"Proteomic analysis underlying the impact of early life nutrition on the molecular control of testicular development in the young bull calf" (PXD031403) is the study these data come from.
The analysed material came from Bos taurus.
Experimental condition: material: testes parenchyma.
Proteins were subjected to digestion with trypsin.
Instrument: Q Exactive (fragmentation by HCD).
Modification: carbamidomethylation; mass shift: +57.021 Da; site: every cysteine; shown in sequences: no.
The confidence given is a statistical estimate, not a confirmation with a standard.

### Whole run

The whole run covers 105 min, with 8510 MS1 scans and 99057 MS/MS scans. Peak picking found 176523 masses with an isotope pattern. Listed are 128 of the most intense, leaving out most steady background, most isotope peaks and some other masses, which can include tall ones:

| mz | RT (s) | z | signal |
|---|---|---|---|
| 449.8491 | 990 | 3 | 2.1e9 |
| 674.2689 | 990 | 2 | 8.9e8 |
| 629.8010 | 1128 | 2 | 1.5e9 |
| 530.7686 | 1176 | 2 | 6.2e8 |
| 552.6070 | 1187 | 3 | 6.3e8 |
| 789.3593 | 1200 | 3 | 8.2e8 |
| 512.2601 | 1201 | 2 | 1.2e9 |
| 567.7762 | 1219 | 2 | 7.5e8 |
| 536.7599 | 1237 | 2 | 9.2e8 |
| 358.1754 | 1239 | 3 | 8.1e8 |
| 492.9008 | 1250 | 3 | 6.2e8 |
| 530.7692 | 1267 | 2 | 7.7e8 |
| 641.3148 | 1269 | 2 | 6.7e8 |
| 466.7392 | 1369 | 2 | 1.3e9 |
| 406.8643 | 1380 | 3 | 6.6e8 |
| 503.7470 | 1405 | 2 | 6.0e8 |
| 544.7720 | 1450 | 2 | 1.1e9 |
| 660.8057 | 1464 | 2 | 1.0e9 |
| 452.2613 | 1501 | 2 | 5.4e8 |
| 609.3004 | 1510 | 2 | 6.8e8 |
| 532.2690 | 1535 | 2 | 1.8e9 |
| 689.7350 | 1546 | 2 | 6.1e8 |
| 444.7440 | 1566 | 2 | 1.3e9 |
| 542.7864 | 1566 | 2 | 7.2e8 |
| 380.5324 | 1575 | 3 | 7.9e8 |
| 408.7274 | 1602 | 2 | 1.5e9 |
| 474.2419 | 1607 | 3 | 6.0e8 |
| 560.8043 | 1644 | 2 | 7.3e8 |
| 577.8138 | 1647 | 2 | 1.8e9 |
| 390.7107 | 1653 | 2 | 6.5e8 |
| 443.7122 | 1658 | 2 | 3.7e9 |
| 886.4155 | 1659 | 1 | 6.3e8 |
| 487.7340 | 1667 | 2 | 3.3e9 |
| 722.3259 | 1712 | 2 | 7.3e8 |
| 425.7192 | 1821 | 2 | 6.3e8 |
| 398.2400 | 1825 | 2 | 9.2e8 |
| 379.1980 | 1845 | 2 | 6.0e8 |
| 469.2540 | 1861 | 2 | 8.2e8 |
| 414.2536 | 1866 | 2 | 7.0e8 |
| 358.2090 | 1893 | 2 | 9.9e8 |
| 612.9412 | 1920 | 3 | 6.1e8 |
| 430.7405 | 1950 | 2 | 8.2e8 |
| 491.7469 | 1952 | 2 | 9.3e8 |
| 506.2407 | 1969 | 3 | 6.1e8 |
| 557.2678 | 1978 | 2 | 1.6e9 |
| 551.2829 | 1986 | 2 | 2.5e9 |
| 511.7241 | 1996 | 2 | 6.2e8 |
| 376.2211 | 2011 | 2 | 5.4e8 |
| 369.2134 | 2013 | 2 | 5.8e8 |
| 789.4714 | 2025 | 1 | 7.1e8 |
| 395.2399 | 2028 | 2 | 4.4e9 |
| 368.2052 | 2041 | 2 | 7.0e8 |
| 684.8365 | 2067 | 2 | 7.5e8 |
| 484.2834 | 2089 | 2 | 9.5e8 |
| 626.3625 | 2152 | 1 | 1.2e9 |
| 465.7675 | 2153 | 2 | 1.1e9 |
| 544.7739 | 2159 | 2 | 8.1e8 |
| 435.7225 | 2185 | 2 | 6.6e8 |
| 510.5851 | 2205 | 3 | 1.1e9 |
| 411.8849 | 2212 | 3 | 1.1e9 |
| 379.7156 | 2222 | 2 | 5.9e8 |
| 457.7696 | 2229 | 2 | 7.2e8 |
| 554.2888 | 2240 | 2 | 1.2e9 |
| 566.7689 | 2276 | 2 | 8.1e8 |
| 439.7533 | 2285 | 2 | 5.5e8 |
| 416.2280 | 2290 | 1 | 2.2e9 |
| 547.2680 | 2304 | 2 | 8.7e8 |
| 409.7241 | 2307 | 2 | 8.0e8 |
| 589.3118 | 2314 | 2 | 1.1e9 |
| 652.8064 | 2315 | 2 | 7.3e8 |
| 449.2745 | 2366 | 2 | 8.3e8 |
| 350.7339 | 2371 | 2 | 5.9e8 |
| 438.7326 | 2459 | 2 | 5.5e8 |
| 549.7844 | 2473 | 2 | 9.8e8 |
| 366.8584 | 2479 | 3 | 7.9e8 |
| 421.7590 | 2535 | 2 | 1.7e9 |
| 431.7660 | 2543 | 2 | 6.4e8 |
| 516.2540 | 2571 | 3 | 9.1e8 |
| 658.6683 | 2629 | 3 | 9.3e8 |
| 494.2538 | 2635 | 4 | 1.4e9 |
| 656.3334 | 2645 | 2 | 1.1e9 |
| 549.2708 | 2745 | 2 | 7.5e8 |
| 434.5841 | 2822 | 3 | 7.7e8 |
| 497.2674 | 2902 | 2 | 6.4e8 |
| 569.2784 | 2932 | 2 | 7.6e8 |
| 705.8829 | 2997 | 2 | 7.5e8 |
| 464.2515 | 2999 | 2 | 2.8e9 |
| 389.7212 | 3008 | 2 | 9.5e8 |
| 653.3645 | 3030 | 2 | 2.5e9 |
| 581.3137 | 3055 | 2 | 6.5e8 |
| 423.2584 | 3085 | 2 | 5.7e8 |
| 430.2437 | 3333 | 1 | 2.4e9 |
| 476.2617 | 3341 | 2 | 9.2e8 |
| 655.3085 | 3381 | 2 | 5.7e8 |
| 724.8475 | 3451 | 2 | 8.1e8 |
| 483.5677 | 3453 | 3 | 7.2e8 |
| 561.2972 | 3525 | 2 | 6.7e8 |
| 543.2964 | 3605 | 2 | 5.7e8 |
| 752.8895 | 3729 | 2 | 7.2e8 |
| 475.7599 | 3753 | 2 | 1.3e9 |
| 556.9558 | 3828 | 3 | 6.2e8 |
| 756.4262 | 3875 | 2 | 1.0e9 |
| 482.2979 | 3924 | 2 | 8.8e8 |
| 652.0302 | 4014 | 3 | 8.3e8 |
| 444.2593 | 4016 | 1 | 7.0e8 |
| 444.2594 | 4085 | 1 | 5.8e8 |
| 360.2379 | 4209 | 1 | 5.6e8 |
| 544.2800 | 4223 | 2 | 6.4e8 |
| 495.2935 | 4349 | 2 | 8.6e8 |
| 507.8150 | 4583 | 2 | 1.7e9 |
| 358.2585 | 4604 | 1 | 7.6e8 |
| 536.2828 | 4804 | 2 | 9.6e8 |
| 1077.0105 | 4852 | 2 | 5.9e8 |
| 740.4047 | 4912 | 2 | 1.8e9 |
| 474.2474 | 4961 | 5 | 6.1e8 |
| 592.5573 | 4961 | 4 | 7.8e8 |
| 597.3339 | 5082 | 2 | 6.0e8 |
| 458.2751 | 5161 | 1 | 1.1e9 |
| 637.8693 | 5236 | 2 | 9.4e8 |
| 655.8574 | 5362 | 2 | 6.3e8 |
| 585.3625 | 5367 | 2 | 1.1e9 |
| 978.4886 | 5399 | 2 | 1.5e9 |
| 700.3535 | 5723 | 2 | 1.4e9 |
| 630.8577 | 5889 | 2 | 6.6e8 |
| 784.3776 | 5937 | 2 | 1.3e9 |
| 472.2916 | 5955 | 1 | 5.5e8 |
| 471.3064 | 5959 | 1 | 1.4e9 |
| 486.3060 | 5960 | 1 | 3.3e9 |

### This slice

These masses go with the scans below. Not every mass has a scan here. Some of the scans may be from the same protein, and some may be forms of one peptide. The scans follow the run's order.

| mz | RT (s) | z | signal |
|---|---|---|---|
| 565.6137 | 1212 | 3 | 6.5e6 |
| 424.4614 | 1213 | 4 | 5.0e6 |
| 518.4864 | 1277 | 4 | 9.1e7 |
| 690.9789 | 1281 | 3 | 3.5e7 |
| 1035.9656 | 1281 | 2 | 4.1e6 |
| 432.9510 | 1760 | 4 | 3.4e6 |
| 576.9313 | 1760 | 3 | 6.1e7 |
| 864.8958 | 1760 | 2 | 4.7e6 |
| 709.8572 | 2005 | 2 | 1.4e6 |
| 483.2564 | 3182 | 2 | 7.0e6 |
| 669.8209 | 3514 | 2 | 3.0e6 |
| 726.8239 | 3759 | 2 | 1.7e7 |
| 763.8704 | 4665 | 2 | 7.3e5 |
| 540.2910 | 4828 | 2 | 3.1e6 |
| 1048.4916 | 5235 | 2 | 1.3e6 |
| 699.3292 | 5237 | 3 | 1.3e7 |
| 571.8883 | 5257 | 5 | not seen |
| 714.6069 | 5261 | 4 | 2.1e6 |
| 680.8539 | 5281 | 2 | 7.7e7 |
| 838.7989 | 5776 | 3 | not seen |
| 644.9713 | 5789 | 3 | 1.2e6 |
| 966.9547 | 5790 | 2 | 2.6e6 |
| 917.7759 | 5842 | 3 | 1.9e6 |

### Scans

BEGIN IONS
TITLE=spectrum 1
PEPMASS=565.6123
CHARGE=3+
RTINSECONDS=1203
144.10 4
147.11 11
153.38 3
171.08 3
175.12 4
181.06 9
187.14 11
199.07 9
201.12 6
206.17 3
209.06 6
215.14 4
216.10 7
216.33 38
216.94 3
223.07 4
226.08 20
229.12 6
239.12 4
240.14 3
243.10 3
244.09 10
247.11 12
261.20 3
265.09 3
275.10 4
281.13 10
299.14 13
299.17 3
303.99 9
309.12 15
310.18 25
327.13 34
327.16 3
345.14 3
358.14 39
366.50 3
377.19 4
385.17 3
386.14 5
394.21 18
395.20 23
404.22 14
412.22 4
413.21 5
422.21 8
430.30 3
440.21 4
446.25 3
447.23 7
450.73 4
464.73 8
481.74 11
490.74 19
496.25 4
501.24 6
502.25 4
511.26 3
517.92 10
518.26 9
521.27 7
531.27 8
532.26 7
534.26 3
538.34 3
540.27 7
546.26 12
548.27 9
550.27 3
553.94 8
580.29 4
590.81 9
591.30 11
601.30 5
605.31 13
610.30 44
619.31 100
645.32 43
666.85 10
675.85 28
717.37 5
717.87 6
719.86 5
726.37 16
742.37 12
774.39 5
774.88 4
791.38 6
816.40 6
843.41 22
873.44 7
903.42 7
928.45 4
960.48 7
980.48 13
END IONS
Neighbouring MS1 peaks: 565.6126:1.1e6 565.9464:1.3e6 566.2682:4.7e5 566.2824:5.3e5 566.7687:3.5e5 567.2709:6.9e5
Sequences that fit: {"ENTLGTVHTHSAHYK": "99%"}
From: Amine oxidase [copper-containing] 3 (AOC3, Q9TTK6) (or a close relative)
Identified fragments: 147.11 = y(1); 310.18 = y(2); 447.23 = y(3); 605.31 = y(5); 742.37 = y(6); 843.41 = y(7); 422.21 = y(7)^2; 980.48 = y(8); 490.74 = y(8)^2; 540.27 = y(9)^2; 590.81 = y(10)^2; 619.31 = y(11)^2; 675.85 = y(12)^2; 726.37 = y(13)^2; 244.09 = b(2); 345.14 = b(3); 501.24 = y(4)-17; 413.21 = y(7)-18^2; 481.74 = y(8)-18^2; 531.27 = y(9)-18^2; 610.30 = y(11)-18^2; 666.85 = y(12)-18^2; 717.37 = y(13)-18^2; 717.87 = y(13)-17^2; 774.39 = y(14)-18^2; 774.88 = y(14)-17^2; 226.08 = b(2)-18; 327.13 = b(3)-18; 440.21 = b(4)-18; 580.29 = b(11)-18^2; 216.10 = a(2); 187.14 = internal TL-28; 201.12 = internal TV; 215.14 = internal TL; 239.12 = internal HT; 591.30 = y(10)^2 13C

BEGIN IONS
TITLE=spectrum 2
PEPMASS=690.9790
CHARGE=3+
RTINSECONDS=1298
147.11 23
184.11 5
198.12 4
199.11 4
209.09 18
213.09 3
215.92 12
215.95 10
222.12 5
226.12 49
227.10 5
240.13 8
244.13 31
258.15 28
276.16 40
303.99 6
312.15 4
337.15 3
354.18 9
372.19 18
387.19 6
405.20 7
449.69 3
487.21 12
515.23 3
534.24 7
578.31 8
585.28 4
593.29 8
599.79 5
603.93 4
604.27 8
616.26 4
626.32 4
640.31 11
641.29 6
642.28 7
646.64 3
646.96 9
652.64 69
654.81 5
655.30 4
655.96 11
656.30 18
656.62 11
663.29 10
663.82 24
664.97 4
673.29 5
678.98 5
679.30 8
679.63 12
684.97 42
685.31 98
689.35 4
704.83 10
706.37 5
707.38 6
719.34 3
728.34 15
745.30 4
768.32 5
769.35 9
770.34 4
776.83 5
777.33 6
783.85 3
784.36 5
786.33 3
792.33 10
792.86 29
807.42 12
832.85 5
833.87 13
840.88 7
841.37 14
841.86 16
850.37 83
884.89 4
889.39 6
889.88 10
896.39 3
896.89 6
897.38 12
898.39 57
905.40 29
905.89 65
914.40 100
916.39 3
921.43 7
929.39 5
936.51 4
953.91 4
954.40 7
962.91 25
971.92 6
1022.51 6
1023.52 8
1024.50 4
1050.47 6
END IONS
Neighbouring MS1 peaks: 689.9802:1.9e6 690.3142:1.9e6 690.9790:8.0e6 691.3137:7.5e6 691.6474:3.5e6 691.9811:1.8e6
Sequences that fit: {"DKQDEEQRLHEEEEEK": "99%"}
From: Calreticulin (CALR, P52193)
Identified fragments: 147.11 = y(1); 276.16 = y(2); 405.20 = y(3); 534.24 = y(4); 663.29 = y(5); 792.33 = y(6); 929.39 = y(7); 599.79 = y(9)^2; 663.82 = y(10)^2; 728.34 = y(11)^2; 792.86 = y(12)^2; 850.37 = y(13)^2; 914.40 = y(14)^2; 652.64 = y(15)^3; 244.13 = b(2); 372.19 = b(3); 487.21 = b(4); 616.26 = b(5); 745.30 = b(6); 515.23 = b(8)^2; 640.31 = b(10)^2; 704.83 = b(11)^2; 769.35 = b(12)^2; 833.87 = b(13)^2; 898.39 = b(14)^2; 962.91 = b(15)^2; 258.15 = y(2)-18; 387.19 = y(3)-18; 654.81 = y(10)-18^2; 655.30 = y(10)-17^2; 719.34 = y(11)-18^2; 783.85 = y(12)-18^2; 841.37 = y(13)-18^2; 841.86 = y(13)-17^2; 905.40 = y(14)-18^2; 905.89 = y(14)-17^2; 226.12 = b(2)-18; 227.10 = b(2)-17; 354.18 = b(3)-18; 889.39 = b(14)-18^2; 889.88 = b(14)-17^2; 953.91 = b(15)-18^2; 954.40 = b(15)-17^2; 684.97 = prec-18^3; 685.31 = prec-17^3; 784.36 = y(12)-18^2 13C

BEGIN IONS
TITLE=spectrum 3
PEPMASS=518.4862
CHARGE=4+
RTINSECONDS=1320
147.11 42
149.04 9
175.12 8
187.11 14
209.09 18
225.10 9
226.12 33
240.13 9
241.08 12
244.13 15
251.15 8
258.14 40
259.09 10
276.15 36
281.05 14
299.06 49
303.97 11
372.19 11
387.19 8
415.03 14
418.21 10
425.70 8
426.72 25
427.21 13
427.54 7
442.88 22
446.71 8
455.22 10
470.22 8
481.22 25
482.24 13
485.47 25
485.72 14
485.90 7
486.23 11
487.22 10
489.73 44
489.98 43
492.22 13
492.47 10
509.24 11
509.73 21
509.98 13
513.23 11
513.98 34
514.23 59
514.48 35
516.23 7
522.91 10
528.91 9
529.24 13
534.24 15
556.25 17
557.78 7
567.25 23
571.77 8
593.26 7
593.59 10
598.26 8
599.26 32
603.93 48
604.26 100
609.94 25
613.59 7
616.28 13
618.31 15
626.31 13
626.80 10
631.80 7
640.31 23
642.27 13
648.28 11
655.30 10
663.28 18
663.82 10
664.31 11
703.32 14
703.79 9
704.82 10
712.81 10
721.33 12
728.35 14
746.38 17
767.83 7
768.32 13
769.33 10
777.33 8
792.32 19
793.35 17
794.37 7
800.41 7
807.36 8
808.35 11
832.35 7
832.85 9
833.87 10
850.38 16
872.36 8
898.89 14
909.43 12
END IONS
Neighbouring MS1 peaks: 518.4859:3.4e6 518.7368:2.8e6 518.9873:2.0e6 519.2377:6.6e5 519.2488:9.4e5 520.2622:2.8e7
Same neutral mass as scan 2, in a different charge state and at about the same time. Recurring here: that scan's y(1), y(2), y(4), y(5), y(6), y(10)^2, y(11)^2 and y(13)^2.
Sequences that fit: {"DKQDEEQRLHEEEEEK": "99%"}
From: Calreticulin (CALR, P52193)
Identified fragments: 147.11 = y(1); 276.15 = y(2); 534.24 = y(4); 663.28 = y(5); 792.32 = y(6); 663.82 = y(10)^2; 442.88 = y(10)^3; 728.35 = y(11)^2; 485.90 = y(11)^3; 528.91 = y(12)^3; 850.38 = y(13)^2; 567.25 = y(13)^3; 609.94 = y(14)^3; 489.73 = y(15)^4; 244.13 = b(2); 372.19 = b(3); 487.22 = b(4); 571.77 = b(9)^2; 640.31 = b(10)^2; 427.21 = b(10)^3; 704.82 = b(11)^2; 470.22 = b(11)^3; 513.23 = b(12)^3; 833.87 = b(13)^2; 556.25 = b(13)^3; 599.26 = b(14)^3; 642.27 = b(15)^3; 258.14 = y(2)-18; 387.19 = y(3)-18; 516.23 = y(4)-18; 655.30 = y(10)-17^2; 226.12 = b(2)-18; 598.26 = b(5)-18; 631.80 = b(10)-17^2; 513.98 = prec-18^4; 514.23 = prec-17^4; 486.23 = y(11)^3 13C; 489.98 = y(15)^4 13C; 514.48 = prec-17^4 13C; 529.24 = y(12)^3 13C

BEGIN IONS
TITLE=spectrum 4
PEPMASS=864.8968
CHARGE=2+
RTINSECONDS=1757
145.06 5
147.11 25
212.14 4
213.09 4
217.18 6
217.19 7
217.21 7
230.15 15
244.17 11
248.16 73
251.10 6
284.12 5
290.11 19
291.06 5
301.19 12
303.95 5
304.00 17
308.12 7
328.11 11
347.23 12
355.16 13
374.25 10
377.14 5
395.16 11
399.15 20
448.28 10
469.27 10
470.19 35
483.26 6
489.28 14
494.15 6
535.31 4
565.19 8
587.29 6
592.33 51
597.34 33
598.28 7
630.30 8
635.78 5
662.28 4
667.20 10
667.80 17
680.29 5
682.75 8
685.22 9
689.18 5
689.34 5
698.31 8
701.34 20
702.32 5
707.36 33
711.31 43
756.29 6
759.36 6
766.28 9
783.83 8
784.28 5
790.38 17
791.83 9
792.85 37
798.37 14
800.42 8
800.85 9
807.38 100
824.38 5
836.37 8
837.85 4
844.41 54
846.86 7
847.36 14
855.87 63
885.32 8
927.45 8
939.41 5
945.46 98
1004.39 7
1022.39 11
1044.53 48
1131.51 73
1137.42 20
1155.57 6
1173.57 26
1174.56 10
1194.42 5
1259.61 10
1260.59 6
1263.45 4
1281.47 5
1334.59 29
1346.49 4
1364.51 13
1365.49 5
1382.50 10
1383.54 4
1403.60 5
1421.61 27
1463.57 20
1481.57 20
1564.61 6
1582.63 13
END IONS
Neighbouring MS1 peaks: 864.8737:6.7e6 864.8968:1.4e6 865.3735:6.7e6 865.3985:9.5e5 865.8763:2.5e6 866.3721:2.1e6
Sequences that fit: {"DPDAAKPEDWDDRAK": "99%"}
From: Calreticulin (CALR, P52193)
Identified fragments: 147.11 = y(1); 374.25 = y(3); 489.28 = y(4); 790.38 = y(6); 1131.51 = y(9); 1259.61 = y(10); 630.30 = y(10)^2; 701.34 = y(12)^2; 807.38 = y(14)^2; 213.09 = b(2); 328.11 = b(3); 399.15 = b(4); 470.19 = b(5); 598.28 = b(6); 824.38 = b(8); 939.41 = b(9); 791.83 = b(14)^2; 798.37 = y(14)-18^2; 284.12 = internal PDA; 355.16 = internal PDAA

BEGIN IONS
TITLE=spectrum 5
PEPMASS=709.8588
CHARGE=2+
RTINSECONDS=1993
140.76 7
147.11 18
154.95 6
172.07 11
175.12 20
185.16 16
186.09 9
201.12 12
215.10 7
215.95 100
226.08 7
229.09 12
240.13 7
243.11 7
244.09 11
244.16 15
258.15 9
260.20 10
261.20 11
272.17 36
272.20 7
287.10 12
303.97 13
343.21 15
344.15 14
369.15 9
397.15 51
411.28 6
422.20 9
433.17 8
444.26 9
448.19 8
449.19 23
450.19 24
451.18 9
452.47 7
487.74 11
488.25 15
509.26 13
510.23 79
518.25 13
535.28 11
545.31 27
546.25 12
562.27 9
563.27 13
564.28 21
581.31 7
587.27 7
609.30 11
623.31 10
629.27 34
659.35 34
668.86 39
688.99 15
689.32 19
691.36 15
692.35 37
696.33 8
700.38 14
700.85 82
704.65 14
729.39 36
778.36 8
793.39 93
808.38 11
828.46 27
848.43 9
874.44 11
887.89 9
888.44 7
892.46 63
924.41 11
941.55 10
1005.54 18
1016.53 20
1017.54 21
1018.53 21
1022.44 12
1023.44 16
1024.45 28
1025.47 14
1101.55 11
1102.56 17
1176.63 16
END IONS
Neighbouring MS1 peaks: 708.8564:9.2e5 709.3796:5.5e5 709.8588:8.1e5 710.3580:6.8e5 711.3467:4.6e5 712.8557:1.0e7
Sequences that fit: {"QGGGNLVTM[+15.9949]TTAPR": "99%"}
From: Amine oxidase [copper-containing] 3 (AOC3, Q9TTK6)
Identified fragments: 175.12 = y(1); 272.17 = y(2); 343.21 = y(3); 444.26 = y(4); 545.31 = y(5); 692.35 = y(6); 793.39 = y(7); 892.46 = y(8); 1005.54 = y(9); 186.09 = b(2); 243.11 = b(3); 729.39 = y(7)-64; 828.46 = y(8)-64; 874.44 = y(8)-18; 1102.56 = y(10)-17; 226.08 = b(3)-17; 397.15 = b(5)-17; 510.23 = b(6)-17; 609.30 = b(7)-17; 700.85 = prec-18^2; 172.07 = internal GGG; 229.09 = internal GGN; 451.18 = internal TM[+15.9949]TT

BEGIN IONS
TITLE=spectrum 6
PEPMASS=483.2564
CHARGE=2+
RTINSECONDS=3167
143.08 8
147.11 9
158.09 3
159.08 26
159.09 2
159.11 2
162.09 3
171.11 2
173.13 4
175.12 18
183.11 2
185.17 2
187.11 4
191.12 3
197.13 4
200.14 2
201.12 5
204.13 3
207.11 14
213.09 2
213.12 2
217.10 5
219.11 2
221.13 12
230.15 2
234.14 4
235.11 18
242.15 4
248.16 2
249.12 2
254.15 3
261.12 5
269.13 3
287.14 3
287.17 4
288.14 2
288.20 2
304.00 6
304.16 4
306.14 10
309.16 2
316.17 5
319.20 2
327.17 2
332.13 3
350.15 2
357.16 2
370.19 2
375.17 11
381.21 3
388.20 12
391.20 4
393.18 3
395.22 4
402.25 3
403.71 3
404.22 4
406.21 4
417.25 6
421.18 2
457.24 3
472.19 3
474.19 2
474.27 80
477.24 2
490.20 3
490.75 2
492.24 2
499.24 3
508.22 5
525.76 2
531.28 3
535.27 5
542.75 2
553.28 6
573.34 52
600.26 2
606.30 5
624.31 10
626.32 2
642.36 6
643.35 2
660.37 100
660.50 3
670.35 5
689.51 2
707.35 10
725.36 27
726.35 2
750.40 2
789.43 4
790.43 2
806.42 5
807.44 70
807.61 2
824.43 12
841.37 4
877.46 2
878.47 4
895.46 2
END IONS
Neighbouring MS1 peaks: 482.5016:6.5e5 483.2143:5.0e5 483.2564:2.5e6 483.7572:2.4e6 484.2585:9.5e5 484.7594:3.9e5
Sequences that fit: {"SAFSVGLER": "99%"}
From: Adiponectin (ADIPOQ, Q3Y5Z3)
Identified fragments: 175.12 = y(1); 304.16 = y(2); 417.25 = y(3); 474.27 = y(4); 573.34 = y(5); 287.17 = y(5)^2; 660.37 = y(6); 807.44 = y(7); 404.22 = y(7)^2; 878.47 = y(8); 159.08 = b(2); 306.14 = b(3); 393.18 = b(4); 158.09 = y(1)-17; 287.14 = y(2)-17; 457.24 = y(4)-17; 642.36 = y(6)-18; 395.22 = y(7)-18^2; 288.14 = b(3)-18; 375.17 = b(4)-18; 159.11 = internal SV-28; 171.11 = internal GL; 187.11 = internal SV; 191.12 = internal AF-28; 207.11 = internal FS-28; 217.10 = internal FS-18; 219.11 = internal AF; 235.11 = internal FS; 391.20 = internal FSVG

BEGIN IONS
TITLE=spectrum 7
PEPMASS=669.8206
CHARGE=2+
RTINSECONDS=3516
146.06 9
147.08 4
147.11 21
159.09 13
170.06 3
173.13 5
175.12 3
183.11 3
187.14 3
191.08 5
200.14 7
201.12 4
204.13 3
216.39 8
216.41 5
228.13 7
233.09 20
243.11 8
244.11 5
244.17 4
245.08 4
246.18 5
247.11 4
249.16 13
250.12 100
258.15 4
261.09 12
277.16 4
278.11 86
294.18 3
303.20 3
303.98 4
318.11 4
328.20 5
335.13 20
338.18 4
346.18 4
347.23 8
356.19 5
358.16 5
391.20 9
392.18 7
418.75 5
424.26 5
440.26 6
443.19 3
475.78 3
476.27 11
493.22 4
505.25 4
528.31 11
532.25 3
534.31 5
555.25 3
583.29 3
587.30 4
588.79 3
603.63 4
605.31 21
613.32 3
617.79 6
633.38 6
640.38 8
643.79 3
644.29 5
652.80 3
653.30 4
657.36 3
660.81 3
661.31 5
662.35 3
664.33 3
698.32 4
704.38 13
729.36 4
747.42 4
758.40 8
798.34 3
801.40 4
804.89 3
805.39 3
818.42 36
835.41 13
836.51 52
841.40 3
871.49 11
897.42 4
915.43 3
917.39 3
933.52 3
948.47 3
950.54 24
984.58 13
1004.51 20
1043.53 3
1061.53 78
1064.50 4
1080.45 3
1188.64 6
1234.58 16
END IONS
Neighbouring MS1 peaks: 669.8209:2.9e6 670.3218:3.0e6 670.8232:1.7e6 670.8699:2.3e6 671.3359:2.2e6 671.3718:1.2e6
Sequences that fit: {"NYGWNVEETVK": "99%"}
From: Thioredoxin reductase 1, cytoplasmic (TXNRD1, O62768)
Identified fragments: 147.11 = y(1); 246.18 = y(2); 347.23 = y(3); 476.27 = y(4); 605.31 = y(5); 704.38 = y(6); 818.42 = y(7); 1004.51 = y(8); 1061.53 = y(9); 278.11 = b(2); 335.13 = b(3); 587.30 = y(5)-18; 801.40 = y(7)-17; 261.09 = b(2)-17; 318.11 = b(3)-17; 250.12 = a(2); 660.81 = prec-18^2; 173.13 = internal TV-28; 183.11 = internal TV-18; 201.12 = internal TV; 244.11 = internal GW; 159.09 = immonium W; 661.31 = prec-18^2 13C

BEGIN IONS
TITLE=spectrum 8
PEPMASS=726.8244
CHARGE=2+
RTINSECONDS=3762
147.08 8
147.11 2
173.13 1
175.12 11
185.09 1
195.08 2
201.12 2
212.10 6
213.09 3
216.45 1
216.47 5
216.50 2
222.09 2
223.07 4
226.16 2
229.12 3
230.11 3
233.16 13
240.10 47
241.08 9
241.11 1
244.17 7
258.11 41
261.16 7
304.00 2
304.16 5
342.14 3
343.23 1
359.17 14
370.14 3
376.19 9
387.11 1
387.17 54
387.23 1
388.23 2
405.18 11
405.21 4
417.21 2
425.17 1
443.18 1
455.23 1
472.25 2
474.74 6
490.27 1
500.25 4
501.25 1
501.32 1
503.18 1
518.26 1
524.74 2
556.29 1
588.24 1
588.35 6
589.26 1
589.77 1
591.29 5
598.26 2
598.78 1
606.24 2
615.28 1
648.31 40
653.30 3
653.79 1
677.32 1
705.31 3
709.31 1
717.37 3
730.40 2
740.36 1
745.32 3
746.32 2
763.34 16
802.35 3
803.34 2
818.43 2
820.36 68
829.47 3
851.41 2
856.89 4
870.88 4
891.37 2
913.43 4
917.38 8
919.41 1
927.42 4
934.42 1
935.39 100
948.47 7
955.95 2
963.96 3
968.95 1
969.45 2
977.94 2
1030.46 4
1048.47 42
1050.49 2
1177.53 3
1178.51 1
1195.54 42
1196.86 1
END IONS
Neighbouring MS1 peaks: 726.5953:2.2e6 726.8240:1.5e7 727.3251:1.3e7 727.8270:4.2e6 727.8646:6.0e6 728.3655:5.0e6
Sequences that fit: {"EQFLDGDGWTER": "99%"}
From: Calreticulin (CALR, P52193)
Identified fragments: 175.12 = y(1); 304.16 = y(2); 591.29 = y(4); 648.31 = y(5); 763.34 = y(6); 820.36 = y(7); 935.39 = y(8); 1048.47 = y(9); 524.74 = y(9)^2; 1195.54 = y(10); 258.11 = b(2); 405.18 = b(3); 518.26 = b(4); 745.32 = y(6)-18; 802.35 = y(7)-18; 917.38 = y(8)-18; 1030.46 = y(9)-18; 1177.53 = y(10)-18; 1178.51 = y(10)-17; 653.30 = y(11)-18^2; 653.79 = y(11)-17^2; 240.10 = b(2)-18; 241.08 = b(2)-17; 387.17 = b(3)-18; 500.25 = b(4)-18; 615.28 = b(5)-18; 230.11 = a(2); 490.27 = a(4); 201.12 = internal LD-28; 229.12 = internal LD; 233.16 = internal FL-28; 261.16 = internal FL; 376.19 = internal FLD

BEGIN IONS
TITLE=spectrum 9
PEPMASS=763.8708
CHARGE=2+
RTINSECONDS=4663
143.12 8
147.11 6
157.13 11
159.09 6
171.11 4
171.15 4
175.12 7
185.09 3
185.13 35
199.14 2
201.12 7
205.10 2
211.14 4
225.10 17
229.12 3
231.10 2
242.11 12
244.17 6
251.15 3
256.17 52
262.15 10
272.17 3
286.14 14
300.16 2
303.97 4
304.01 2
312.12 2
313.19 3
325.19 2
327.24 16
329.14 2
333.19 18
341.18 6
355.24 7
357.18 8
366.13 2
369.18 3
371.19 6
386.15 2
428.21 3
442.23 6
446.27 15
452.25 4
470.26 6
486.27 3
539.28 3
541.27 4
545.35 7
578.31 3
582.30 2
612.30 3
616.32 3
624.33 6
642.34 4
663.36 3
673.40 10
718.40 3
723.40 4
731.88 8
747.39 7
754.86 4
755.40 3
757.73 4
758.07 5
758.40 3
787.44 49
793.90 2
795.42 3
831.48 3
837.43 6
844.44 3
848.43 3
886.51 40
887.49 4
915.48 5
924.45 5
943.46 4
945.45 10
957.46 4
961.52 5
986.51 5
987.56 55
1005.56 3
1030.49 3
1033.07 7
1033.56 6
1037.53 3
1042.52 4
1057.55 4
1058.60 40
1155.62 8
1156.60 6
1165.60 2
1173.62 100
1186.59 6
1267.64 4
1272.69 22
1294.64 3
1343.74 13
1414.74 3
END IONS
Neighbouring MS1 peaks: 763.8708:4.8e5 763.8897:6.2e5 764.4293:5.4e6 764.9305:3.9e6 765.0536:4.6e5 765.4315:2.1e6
Sequences that fit: {"TMEQLENVYFPR": "90%"}
From: Exocyst complex component (EXOC6, F1N005)
Identified fragments: 175.12 = y(1); 272.17 = y(2); 582.30 = y(4); 795.42 = y(6); 924.45 = y(7); 1037.53 = y(8); 1165.60 = y(9); 1294.64 = y(10); 205.10 = a(2); 754.86 = prec-18^2
Probable co-eluting peptide: LAAVDATVNQVLASR, 2+, precursor 764.43. Ions: 185.13 = b(2); 256.17 = b(3); 262.15 = y(2); 333.19 = y(3); 446.27 = y(4); 470.26 = b(5); 642.34 = b(7); 673.40 = y(6); 787.44 = y(7); 886.51 = y(8); 987.56 = y(9); 1058.60 = y(10); 1173.62 = y(11); 1272.69 = y(12)

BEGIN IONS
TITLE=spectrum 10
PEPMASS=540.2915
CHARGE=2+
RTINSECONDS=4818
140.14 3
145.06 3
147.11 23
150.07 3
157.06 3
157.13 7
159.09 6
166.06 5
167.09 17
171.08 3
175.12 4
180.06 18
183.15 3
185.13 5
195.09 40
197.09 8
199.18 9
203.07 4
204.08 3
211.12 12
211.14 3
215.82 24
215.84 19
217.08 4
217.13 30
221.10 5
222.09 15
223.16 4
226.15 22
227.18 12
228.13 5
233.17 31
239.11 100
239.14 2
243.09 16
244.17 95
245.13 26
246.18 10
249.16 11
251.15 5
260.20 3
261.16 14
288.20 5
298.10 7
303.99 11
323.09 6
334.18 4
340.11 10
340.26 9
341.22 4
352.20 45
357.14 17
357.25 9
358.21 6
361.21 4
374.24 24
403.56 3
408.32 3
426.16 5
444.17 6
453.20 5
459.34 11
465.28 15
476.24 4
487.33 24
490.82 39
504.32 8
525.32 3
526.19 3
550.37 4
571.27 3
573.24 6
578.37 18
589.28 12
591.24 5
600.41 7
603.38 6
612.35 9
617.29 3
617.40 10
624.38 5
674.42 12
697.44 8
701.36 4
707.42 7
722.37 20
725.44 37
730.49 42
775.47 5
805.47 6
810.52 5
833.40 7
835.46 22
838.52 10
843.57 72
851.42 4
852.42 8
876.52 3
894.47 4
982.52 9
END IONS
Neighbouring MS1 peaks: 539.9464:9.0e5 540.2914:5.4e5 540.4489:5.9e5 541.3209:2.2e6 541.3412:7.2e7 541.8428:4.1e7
Sequences that fit: {"PFIFVDDVK": "85%"}
From: Secernin-1 (SCRN1, P83939)
Identified fragments: 147.11 = y(1); 246.18 = y(2); 361.21 = y(3); 476.24 = y(4); 722.37 = y(6); 835.46 = y(7); 982.52 = y(8); 245.13 = b(2); 358.21 = b(3); 217.13 = a(2)

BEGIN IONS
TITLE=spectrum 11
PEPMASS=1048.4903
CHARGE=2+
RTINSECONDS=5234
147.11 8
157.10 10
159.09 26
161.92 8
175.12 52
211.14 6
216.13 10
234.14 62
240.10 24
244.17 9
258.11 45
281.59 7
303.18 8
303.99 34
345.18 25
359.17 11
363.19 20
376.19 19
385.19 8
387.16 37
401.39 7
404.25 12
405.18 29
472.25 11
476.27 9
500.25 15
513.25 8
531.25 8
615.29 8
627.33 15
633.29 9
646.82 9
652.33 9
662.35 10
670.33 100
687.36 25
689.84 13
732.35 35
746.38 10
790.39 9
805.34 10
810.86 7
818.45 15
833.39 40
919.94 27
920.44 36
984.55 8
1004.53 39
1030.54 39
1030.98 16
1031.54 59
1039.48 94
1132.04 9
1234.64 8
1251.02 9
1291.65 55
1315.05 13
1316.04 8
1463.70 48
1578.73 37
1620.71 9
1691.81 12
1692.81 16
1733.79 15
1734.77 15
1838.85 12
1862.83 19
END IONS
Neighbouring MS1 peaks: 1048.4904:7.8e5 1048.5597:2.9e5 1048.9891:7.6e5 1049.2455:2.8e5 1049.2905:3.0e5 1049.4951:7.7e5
Relative to scan 8, the neutral mass is about 643.33 Da heavier. The peaks in common include that scan's b(2) and b(3). Moved by the same mass: that scan's y(1) to 818.45 (y(6) here), y(5) to 1291.65 (y(10) here), y(7) to 1463.70 (y(12) here), y(8) to 1578.73 (y(13) here), y(9) to 1691.81 (y(14) here).
Sequences that fit: {"EQFLDGDGWTERWIESK": "99%"}
From: Calreticulin (CALR, P52193)
Identified fragments: 147.11 = y(1); 234.14 = y(2); 363.19 = y(3); 476.27 = y(4); 662.35 = y(5); 818.45 = y(6); 1291.65 = y(10); 1463.70 = y(12); 732.35 = y(12)^2; 1578.73 = y(13); 1691.81 = y(14); 1838.85 = y(15); 919.94 = y(15)^2; 258.11 = b(2); 405.18 = b(3); 633.29 = b(5); 805.34 = b(7); 1620.71 = b(13); 810.86 = b(13)^2; 1733.79 = b(14); 1862.83 = b(15); 216.13 = y(2)-18; 345.18 = y(3)-18; 1030.54 = y(8)-18; 240.10 = b(2)-18; 500.25 = b(4)-18; 615.29 = b(5)-18; 1039.48 = prec-18^2; 376.19 = internal FLD; 159.09 = immonium W; 920.44 = y(15)^2 13C; 1692.81 = y(14) 13C

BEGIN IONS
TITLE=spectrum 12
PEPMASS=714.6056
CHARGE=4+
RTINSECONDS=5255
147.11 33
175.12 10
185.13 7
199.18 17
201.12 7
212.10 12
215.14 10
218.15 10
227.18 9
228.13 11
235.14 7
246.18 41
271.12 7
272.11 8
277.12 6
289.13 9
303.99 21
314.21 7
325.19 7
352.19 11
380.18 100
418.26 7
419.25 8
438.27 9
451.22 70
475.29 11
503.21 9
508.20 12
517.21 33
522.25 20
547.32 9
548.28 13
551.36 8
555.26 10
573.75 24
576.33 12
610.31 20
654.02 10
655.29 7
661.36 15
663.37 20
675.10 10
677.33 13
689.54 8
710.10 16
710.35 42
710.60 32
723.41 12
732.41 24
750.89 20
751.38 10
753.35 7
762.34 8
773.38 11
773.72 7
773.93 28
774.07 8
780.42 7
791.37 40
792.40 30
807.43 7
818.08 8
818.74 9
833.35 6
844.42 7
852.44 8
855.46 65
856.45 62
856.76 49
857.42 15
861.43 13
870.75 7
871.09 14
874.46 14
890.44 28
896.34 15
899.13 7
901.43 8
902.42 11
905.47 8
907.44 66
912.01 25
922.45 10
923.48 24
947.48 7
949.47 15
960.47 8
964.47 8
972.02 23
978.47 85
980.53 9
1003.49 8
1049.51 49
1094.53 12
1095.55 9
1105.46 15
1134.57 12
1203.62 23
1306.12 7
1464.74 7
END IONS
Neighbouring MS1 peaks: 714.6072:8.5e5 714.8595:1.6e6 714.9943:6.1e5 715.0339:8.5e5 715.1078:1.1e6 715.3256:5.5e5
Sequences that fit: {"CKDDEFTHLYTLIVRPNNTYEVK": "99%"}
From: Calreticulin (CALR, P52193)
Identified fragments: 147.11 = y(1); 246.18 = y(2); 964.47 = y(8); 723.41 = y(12)^2; 773.93 = y(13)^2; 855.46 = y(14)^2; 912.01 = y(15)^2; 980.53 = y(16)^2; 654.02 = y(16)^3; 818.08 = y(20)^3; 856.45 = y(21)^3; 899.13 = y(22)^3; 289.13 = b(2); 896.34 = b(7); 517.21 = b(8)^2; 573.75 = b(9)^2; 655.29 = b(10)^2; 762.34 = b(12)^2; 773.38 = b(19)^3; 870.75 = b(21)^3; 972.02 = y(16)-17^2; 271.12 = b(2)-18; 272.11 = b(2)-17; 508.20 = b(8)-18^2; 753.35 = b(12)-18^2; 710.10 = prec-18^4; 710.35 = prec-17^4; 710.60 = prec-17^4 13C; 871.09 = b(21)^3 13C
Probable co-eluting peptide: APEAWDYSQGFVNEEMIR, 3+, precursor 714.66. Ions: 175.12 = y(1); 419.25 = y(3); 548.28 = y(4); 555.26 = b(5); 677.33 = y(5); 791.37 = y(6); 833.35 = b(7); 890.44 = y(7); 1094.53 = y(9); 1105.46 = b(10)

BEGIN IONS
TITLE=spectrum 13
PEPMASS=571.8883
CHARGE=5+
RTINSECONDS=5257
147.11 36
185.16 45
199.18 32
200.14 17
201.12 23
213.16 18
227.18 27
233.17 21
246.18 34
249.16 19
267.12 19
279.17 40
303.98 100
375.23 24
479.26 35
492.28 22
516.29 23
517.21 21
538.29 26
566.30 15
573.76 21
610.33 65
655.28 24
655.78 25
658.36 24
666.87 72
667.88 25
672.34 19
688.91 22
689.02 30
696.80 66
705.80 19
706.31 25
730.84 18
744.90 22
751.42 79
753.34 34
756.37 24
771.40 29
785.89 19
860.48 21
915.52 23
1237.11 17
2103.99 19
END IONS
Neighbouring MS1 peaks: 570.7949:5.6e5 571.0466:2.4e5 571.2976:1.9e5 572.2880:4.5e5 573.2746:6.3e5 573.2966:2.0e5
Same neutral mass as scan 12, at another charge and at about the same time. Shared peaks include scan 12's b(8)^2, b(9)^2, b(10)^2, y(1) and y(2).
Sequences that fit: {"CKDDEFTHLYTLIVRPNNTYEVK": "90%"}
From: Calreticulin (CALR, P52193)
Identified fragments: 147.11 = y(1); 246.18 = y(2); 375.23 = y(3); 538.29 = y(4); 610.33 = y(10)^2; 666.87 = y(11)^2; 516.29 = y(13)^3; 517.21 = b(8)^2; 573.76 = b(9)^2; 655.28 = b(10)^2; 705.80 = b(11)^2; 658.36 = y(11)-17^2; 696.80 = b(11)-18^2; 753.34 = b(12)-18^2; 655.78 = b(10)^2 13C; 706.31 = b(11)^2 13C

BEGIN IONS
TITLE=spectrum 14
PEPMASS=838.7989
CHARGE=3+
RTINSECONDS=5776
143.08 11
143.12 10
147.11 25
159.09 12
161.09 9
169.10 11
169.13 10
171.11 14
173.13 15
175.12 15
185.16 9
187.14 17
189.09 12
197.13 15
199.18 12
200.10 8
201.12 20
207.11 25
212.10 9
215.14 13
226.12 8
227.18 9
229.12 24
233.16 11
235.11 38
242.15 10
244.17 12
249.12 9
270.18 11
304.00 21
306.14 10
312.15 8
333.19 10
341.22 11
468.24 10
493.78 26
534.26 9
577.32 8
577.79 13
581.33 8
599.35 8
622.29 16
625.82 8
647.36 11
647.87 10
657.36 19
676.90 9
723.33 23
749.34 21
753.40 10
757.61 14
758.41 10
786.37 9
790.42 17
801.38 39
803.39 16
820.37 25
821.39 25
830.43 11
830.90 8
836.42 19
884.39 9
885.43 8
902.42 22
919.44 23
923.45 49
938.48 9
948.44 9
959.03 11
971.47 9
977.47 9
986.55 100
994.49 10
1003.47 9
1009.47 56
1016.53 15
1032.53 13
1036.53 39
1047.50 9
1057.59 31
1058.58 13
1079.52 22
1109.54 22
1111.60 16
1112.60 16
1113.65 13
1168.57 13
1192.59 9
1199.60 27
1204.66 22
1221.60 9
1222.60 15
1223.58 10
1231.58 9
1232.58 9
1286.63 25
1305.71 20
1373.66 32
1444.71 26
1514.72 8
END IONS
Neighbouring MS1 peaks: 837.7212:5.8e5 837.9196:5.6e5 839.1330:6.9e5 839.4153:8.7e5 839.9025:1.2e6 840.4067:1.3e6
Sequences that fit: unknown
A peptide near this m/z would explain some peaks: VETGVLKPGMVVTFAPVNVTTEVK, 3+, precursor 839.14. Ions: 147.11 = y(1); 229.12 = b(2); 577.32 = y(5); 986.55 = y(9); 1057.59 = y(10); 1204.66 = y(11); 1305.71 = y(12)

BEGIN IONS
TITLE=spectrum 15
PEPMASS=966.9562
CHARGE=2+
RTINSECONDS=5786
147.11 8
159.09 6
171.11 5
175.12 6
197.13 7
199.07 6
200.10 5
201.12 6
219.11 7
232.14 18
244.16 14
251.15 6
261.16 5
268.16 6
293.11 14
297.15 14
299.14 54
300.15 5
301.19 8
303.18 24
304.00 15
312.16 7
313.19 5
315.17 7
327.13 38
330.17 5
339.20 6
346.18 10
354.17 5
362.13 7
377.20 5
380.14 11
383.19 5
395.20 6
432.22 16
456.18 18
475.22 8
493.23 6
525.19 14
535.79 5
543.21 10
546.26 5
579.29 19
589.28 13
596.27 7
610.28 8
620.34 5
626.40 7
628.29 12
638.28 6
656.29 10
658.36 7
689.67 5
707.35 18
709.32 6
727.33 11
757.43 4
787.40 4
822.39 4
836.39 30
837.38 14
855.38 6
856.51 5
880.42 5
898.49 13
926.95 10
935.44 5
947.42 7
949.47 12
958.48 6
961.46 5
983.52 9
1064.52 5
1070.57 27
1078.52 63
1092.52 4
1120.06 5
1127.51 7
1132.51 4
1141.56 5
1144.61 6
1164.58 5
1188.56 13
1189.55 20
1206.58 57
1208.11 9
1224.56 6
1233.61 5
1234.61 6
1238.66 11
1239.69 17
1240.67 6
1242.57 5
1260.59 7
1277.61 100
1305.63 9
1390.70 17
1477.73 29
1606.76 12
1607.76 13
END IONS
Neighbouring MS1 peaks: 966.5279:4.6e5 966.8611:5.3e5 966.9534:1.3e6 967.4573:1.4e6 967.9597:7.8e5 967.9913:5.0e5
Sequences that fit: {"YYESLAQLEEQFEAGR": "99%"}
From: Amine oxidase [copper-containing] 3 (AOC3, Q9TTK6)
Identified fragments: 175.12 = y(1); 232.14 = y(2); 303.18 = y(3); 432.22 = y(4); 579.29 = y(5); 707.35 = y(6); 836.39 = y(7); 1078.52 = y(9); 1206.58 = y(10); 1277.61 = y(11); 1390.70 = y(12); 1477.73 = y(13); 1606.76 = y(14); 327.13 = b(2); 456.18 = b(3); 543.21 = b(4); 656.29 = b(5); 727.33 = b(6); 855.38 = b(7); 947.42 = y(8)-18; 1188.56 = y(10)-18; 1189.55 = y(10)-17; 1260.59 = y(11)-17; 525.19 = b(4)-18; 638.28 = b(5)-18; 709.32 = b(6)-18; 837.38 = b(7)-18; 299.14 = a(2); 628.29 = a(5); 200.10 = internal AQ; 201.12 = internal SL; 293.11 = internal YE; 312.16 = internal ESL-18; 313.19 = internal LAQ; 330.17 = internal ESL; 362.13 = internal YES-18; 380.14 = internal YES; 493.23 = internal YESL; 1607.76 = y(14) 13C

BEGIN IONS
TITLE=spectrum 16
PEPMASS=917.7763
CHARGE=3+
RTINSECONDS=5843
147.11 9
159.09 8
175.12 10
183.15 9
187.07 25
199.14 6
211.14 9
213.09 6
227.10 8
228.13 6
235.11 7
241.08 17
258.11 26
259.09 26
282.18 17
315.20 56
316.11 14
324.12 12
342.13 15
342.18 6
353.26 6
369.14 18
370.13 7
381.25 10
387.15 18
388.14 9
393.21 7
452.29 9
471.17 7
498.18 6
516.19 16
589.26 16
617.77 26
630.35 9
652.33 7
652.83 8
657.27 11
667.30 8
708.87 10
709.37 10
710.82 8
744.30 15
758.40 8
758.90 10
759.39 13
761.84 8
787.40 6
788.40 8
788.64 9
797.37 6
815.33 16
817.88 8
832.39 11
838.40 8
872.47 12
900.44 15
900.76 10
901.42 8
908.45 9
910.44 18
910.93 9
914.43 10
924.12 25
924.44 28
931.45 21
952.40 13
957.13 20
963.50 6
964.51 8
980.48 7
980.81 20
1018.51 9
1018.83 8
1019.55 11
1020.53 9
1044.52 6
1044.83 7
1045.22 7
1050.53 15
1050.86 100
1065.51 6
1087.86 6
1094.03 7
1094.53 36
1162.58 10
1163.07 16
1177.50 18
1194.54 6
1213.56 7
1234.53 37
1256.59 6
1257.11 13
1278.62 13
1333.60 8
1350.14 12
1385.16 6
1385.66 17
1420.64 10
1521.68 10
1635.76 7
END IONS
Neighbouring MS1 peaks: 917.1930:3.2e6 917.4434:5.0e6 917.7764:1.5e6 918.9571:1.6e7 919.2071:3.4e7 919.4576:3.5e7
Sequences that fit: {"VQNVEDFVPEDSLDGSFLEDTVPAK with an M+1 precursor": "90%"}
From: Rab-like protein 6 (RABL6, Q08DA0)
Identified fragments: 147.11 = y(1); 315.20 = y(3); 630.35 = y(6); 759.39 = y(7); 872.47 = y(8); 1019.55 = y(9); 1278.62 = y(12); 910.44 = y(17)^2; 228.13 = b(2); 342.18 = b(3); 832.39 = b(7); 931.45 = b(8); 901.42 = y(17)-18^2; 667.30 = b(6)-18; 914.43 = b(8)-17

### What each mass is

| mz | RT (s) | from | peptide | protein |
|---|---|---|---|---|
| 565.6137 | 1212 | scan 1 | ENTLGTVHTHSAHYK | AOC3 (or a close relative) |
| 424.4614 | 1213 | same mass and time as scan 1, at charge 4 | ENTLGTVHTHSAHYK | AOC3 (or a close relative) |
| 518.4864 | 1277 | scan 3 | DKQDEEQRLHEEEEEK | CALR |
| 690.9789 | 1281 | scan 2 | DKQDEEQRLHEEEEEK | CALR |
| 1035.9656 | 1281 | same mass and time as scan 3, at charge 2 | DKQDEEQRLHEEEEEK | CALR |
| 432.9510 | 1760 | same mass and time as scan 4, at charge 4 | DPDAAKPEDWDDRAK | CALR |
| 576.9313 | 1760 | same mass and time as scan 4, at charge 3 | DPDAAKPEDWDDRAK | CALR |
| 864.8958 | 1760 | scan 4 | DPDAAKPEDWDDRAK | CALR |
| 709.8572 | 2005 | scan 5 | QGGGNLVTM[+15.9949]TTAPR | AOC3 |
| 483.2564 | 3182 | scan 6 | SAFSVGLER | ADIPOQ |
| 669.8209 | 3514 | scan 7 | NYGWNVEETVK | TXNRD1 |
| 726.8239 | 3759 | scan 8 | EQFLDGDGWTER | CALR |
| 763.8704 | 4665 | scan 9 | TMEQLENVYFPR | EXOC6 |
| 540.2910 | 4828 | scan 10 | PFIFVDDVK | SCRN1 |
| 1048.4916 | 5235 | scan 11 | EQFLDGDGWTERWIESK | CALR |
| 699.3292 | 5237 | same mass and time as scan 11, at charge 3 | EQFLDGDGWTERWIESK | CALR |
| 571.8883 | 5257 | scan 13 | CKDDEFTHLYTLIVRPNNTYEVK | CALR |
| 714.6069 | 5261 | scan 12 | CKDDEFTHLYTLIVRPNNTYEVK | CALR |
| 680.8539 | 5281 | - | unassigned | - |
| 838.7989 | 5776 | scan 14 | unassigned | - |
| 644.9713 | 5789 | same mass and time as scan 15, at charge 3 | YYESLAQLEEQFEAGR | AOC3 |
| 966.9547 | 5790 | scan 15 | YYESLAQLEEQFEAGR | AOC3 |
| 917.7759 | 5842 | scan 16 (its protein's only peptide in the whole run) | VQNVEDFVPEDSLDGSFLEDTVPAK with an M+1 precursor | RABL6 (rests on one peptide) |

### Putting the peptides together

- Scans 1, 5 and 15: 3 peptides of Amine oxidase [copper-containing] 3 (AOC3, Q9TTK6). These scans cover residues 203-216, 270-285 and 513-527 of its 763 residues. 1 of the peptides could also come from a close relative.
- Scans 2, 3, 4, 8, 11, 12 and 13: 5 peptides of Calreticulin (CALR, P52193). These scans cover residues 25-41, 163-185, 210-224 and 359-374 of its 417 residues.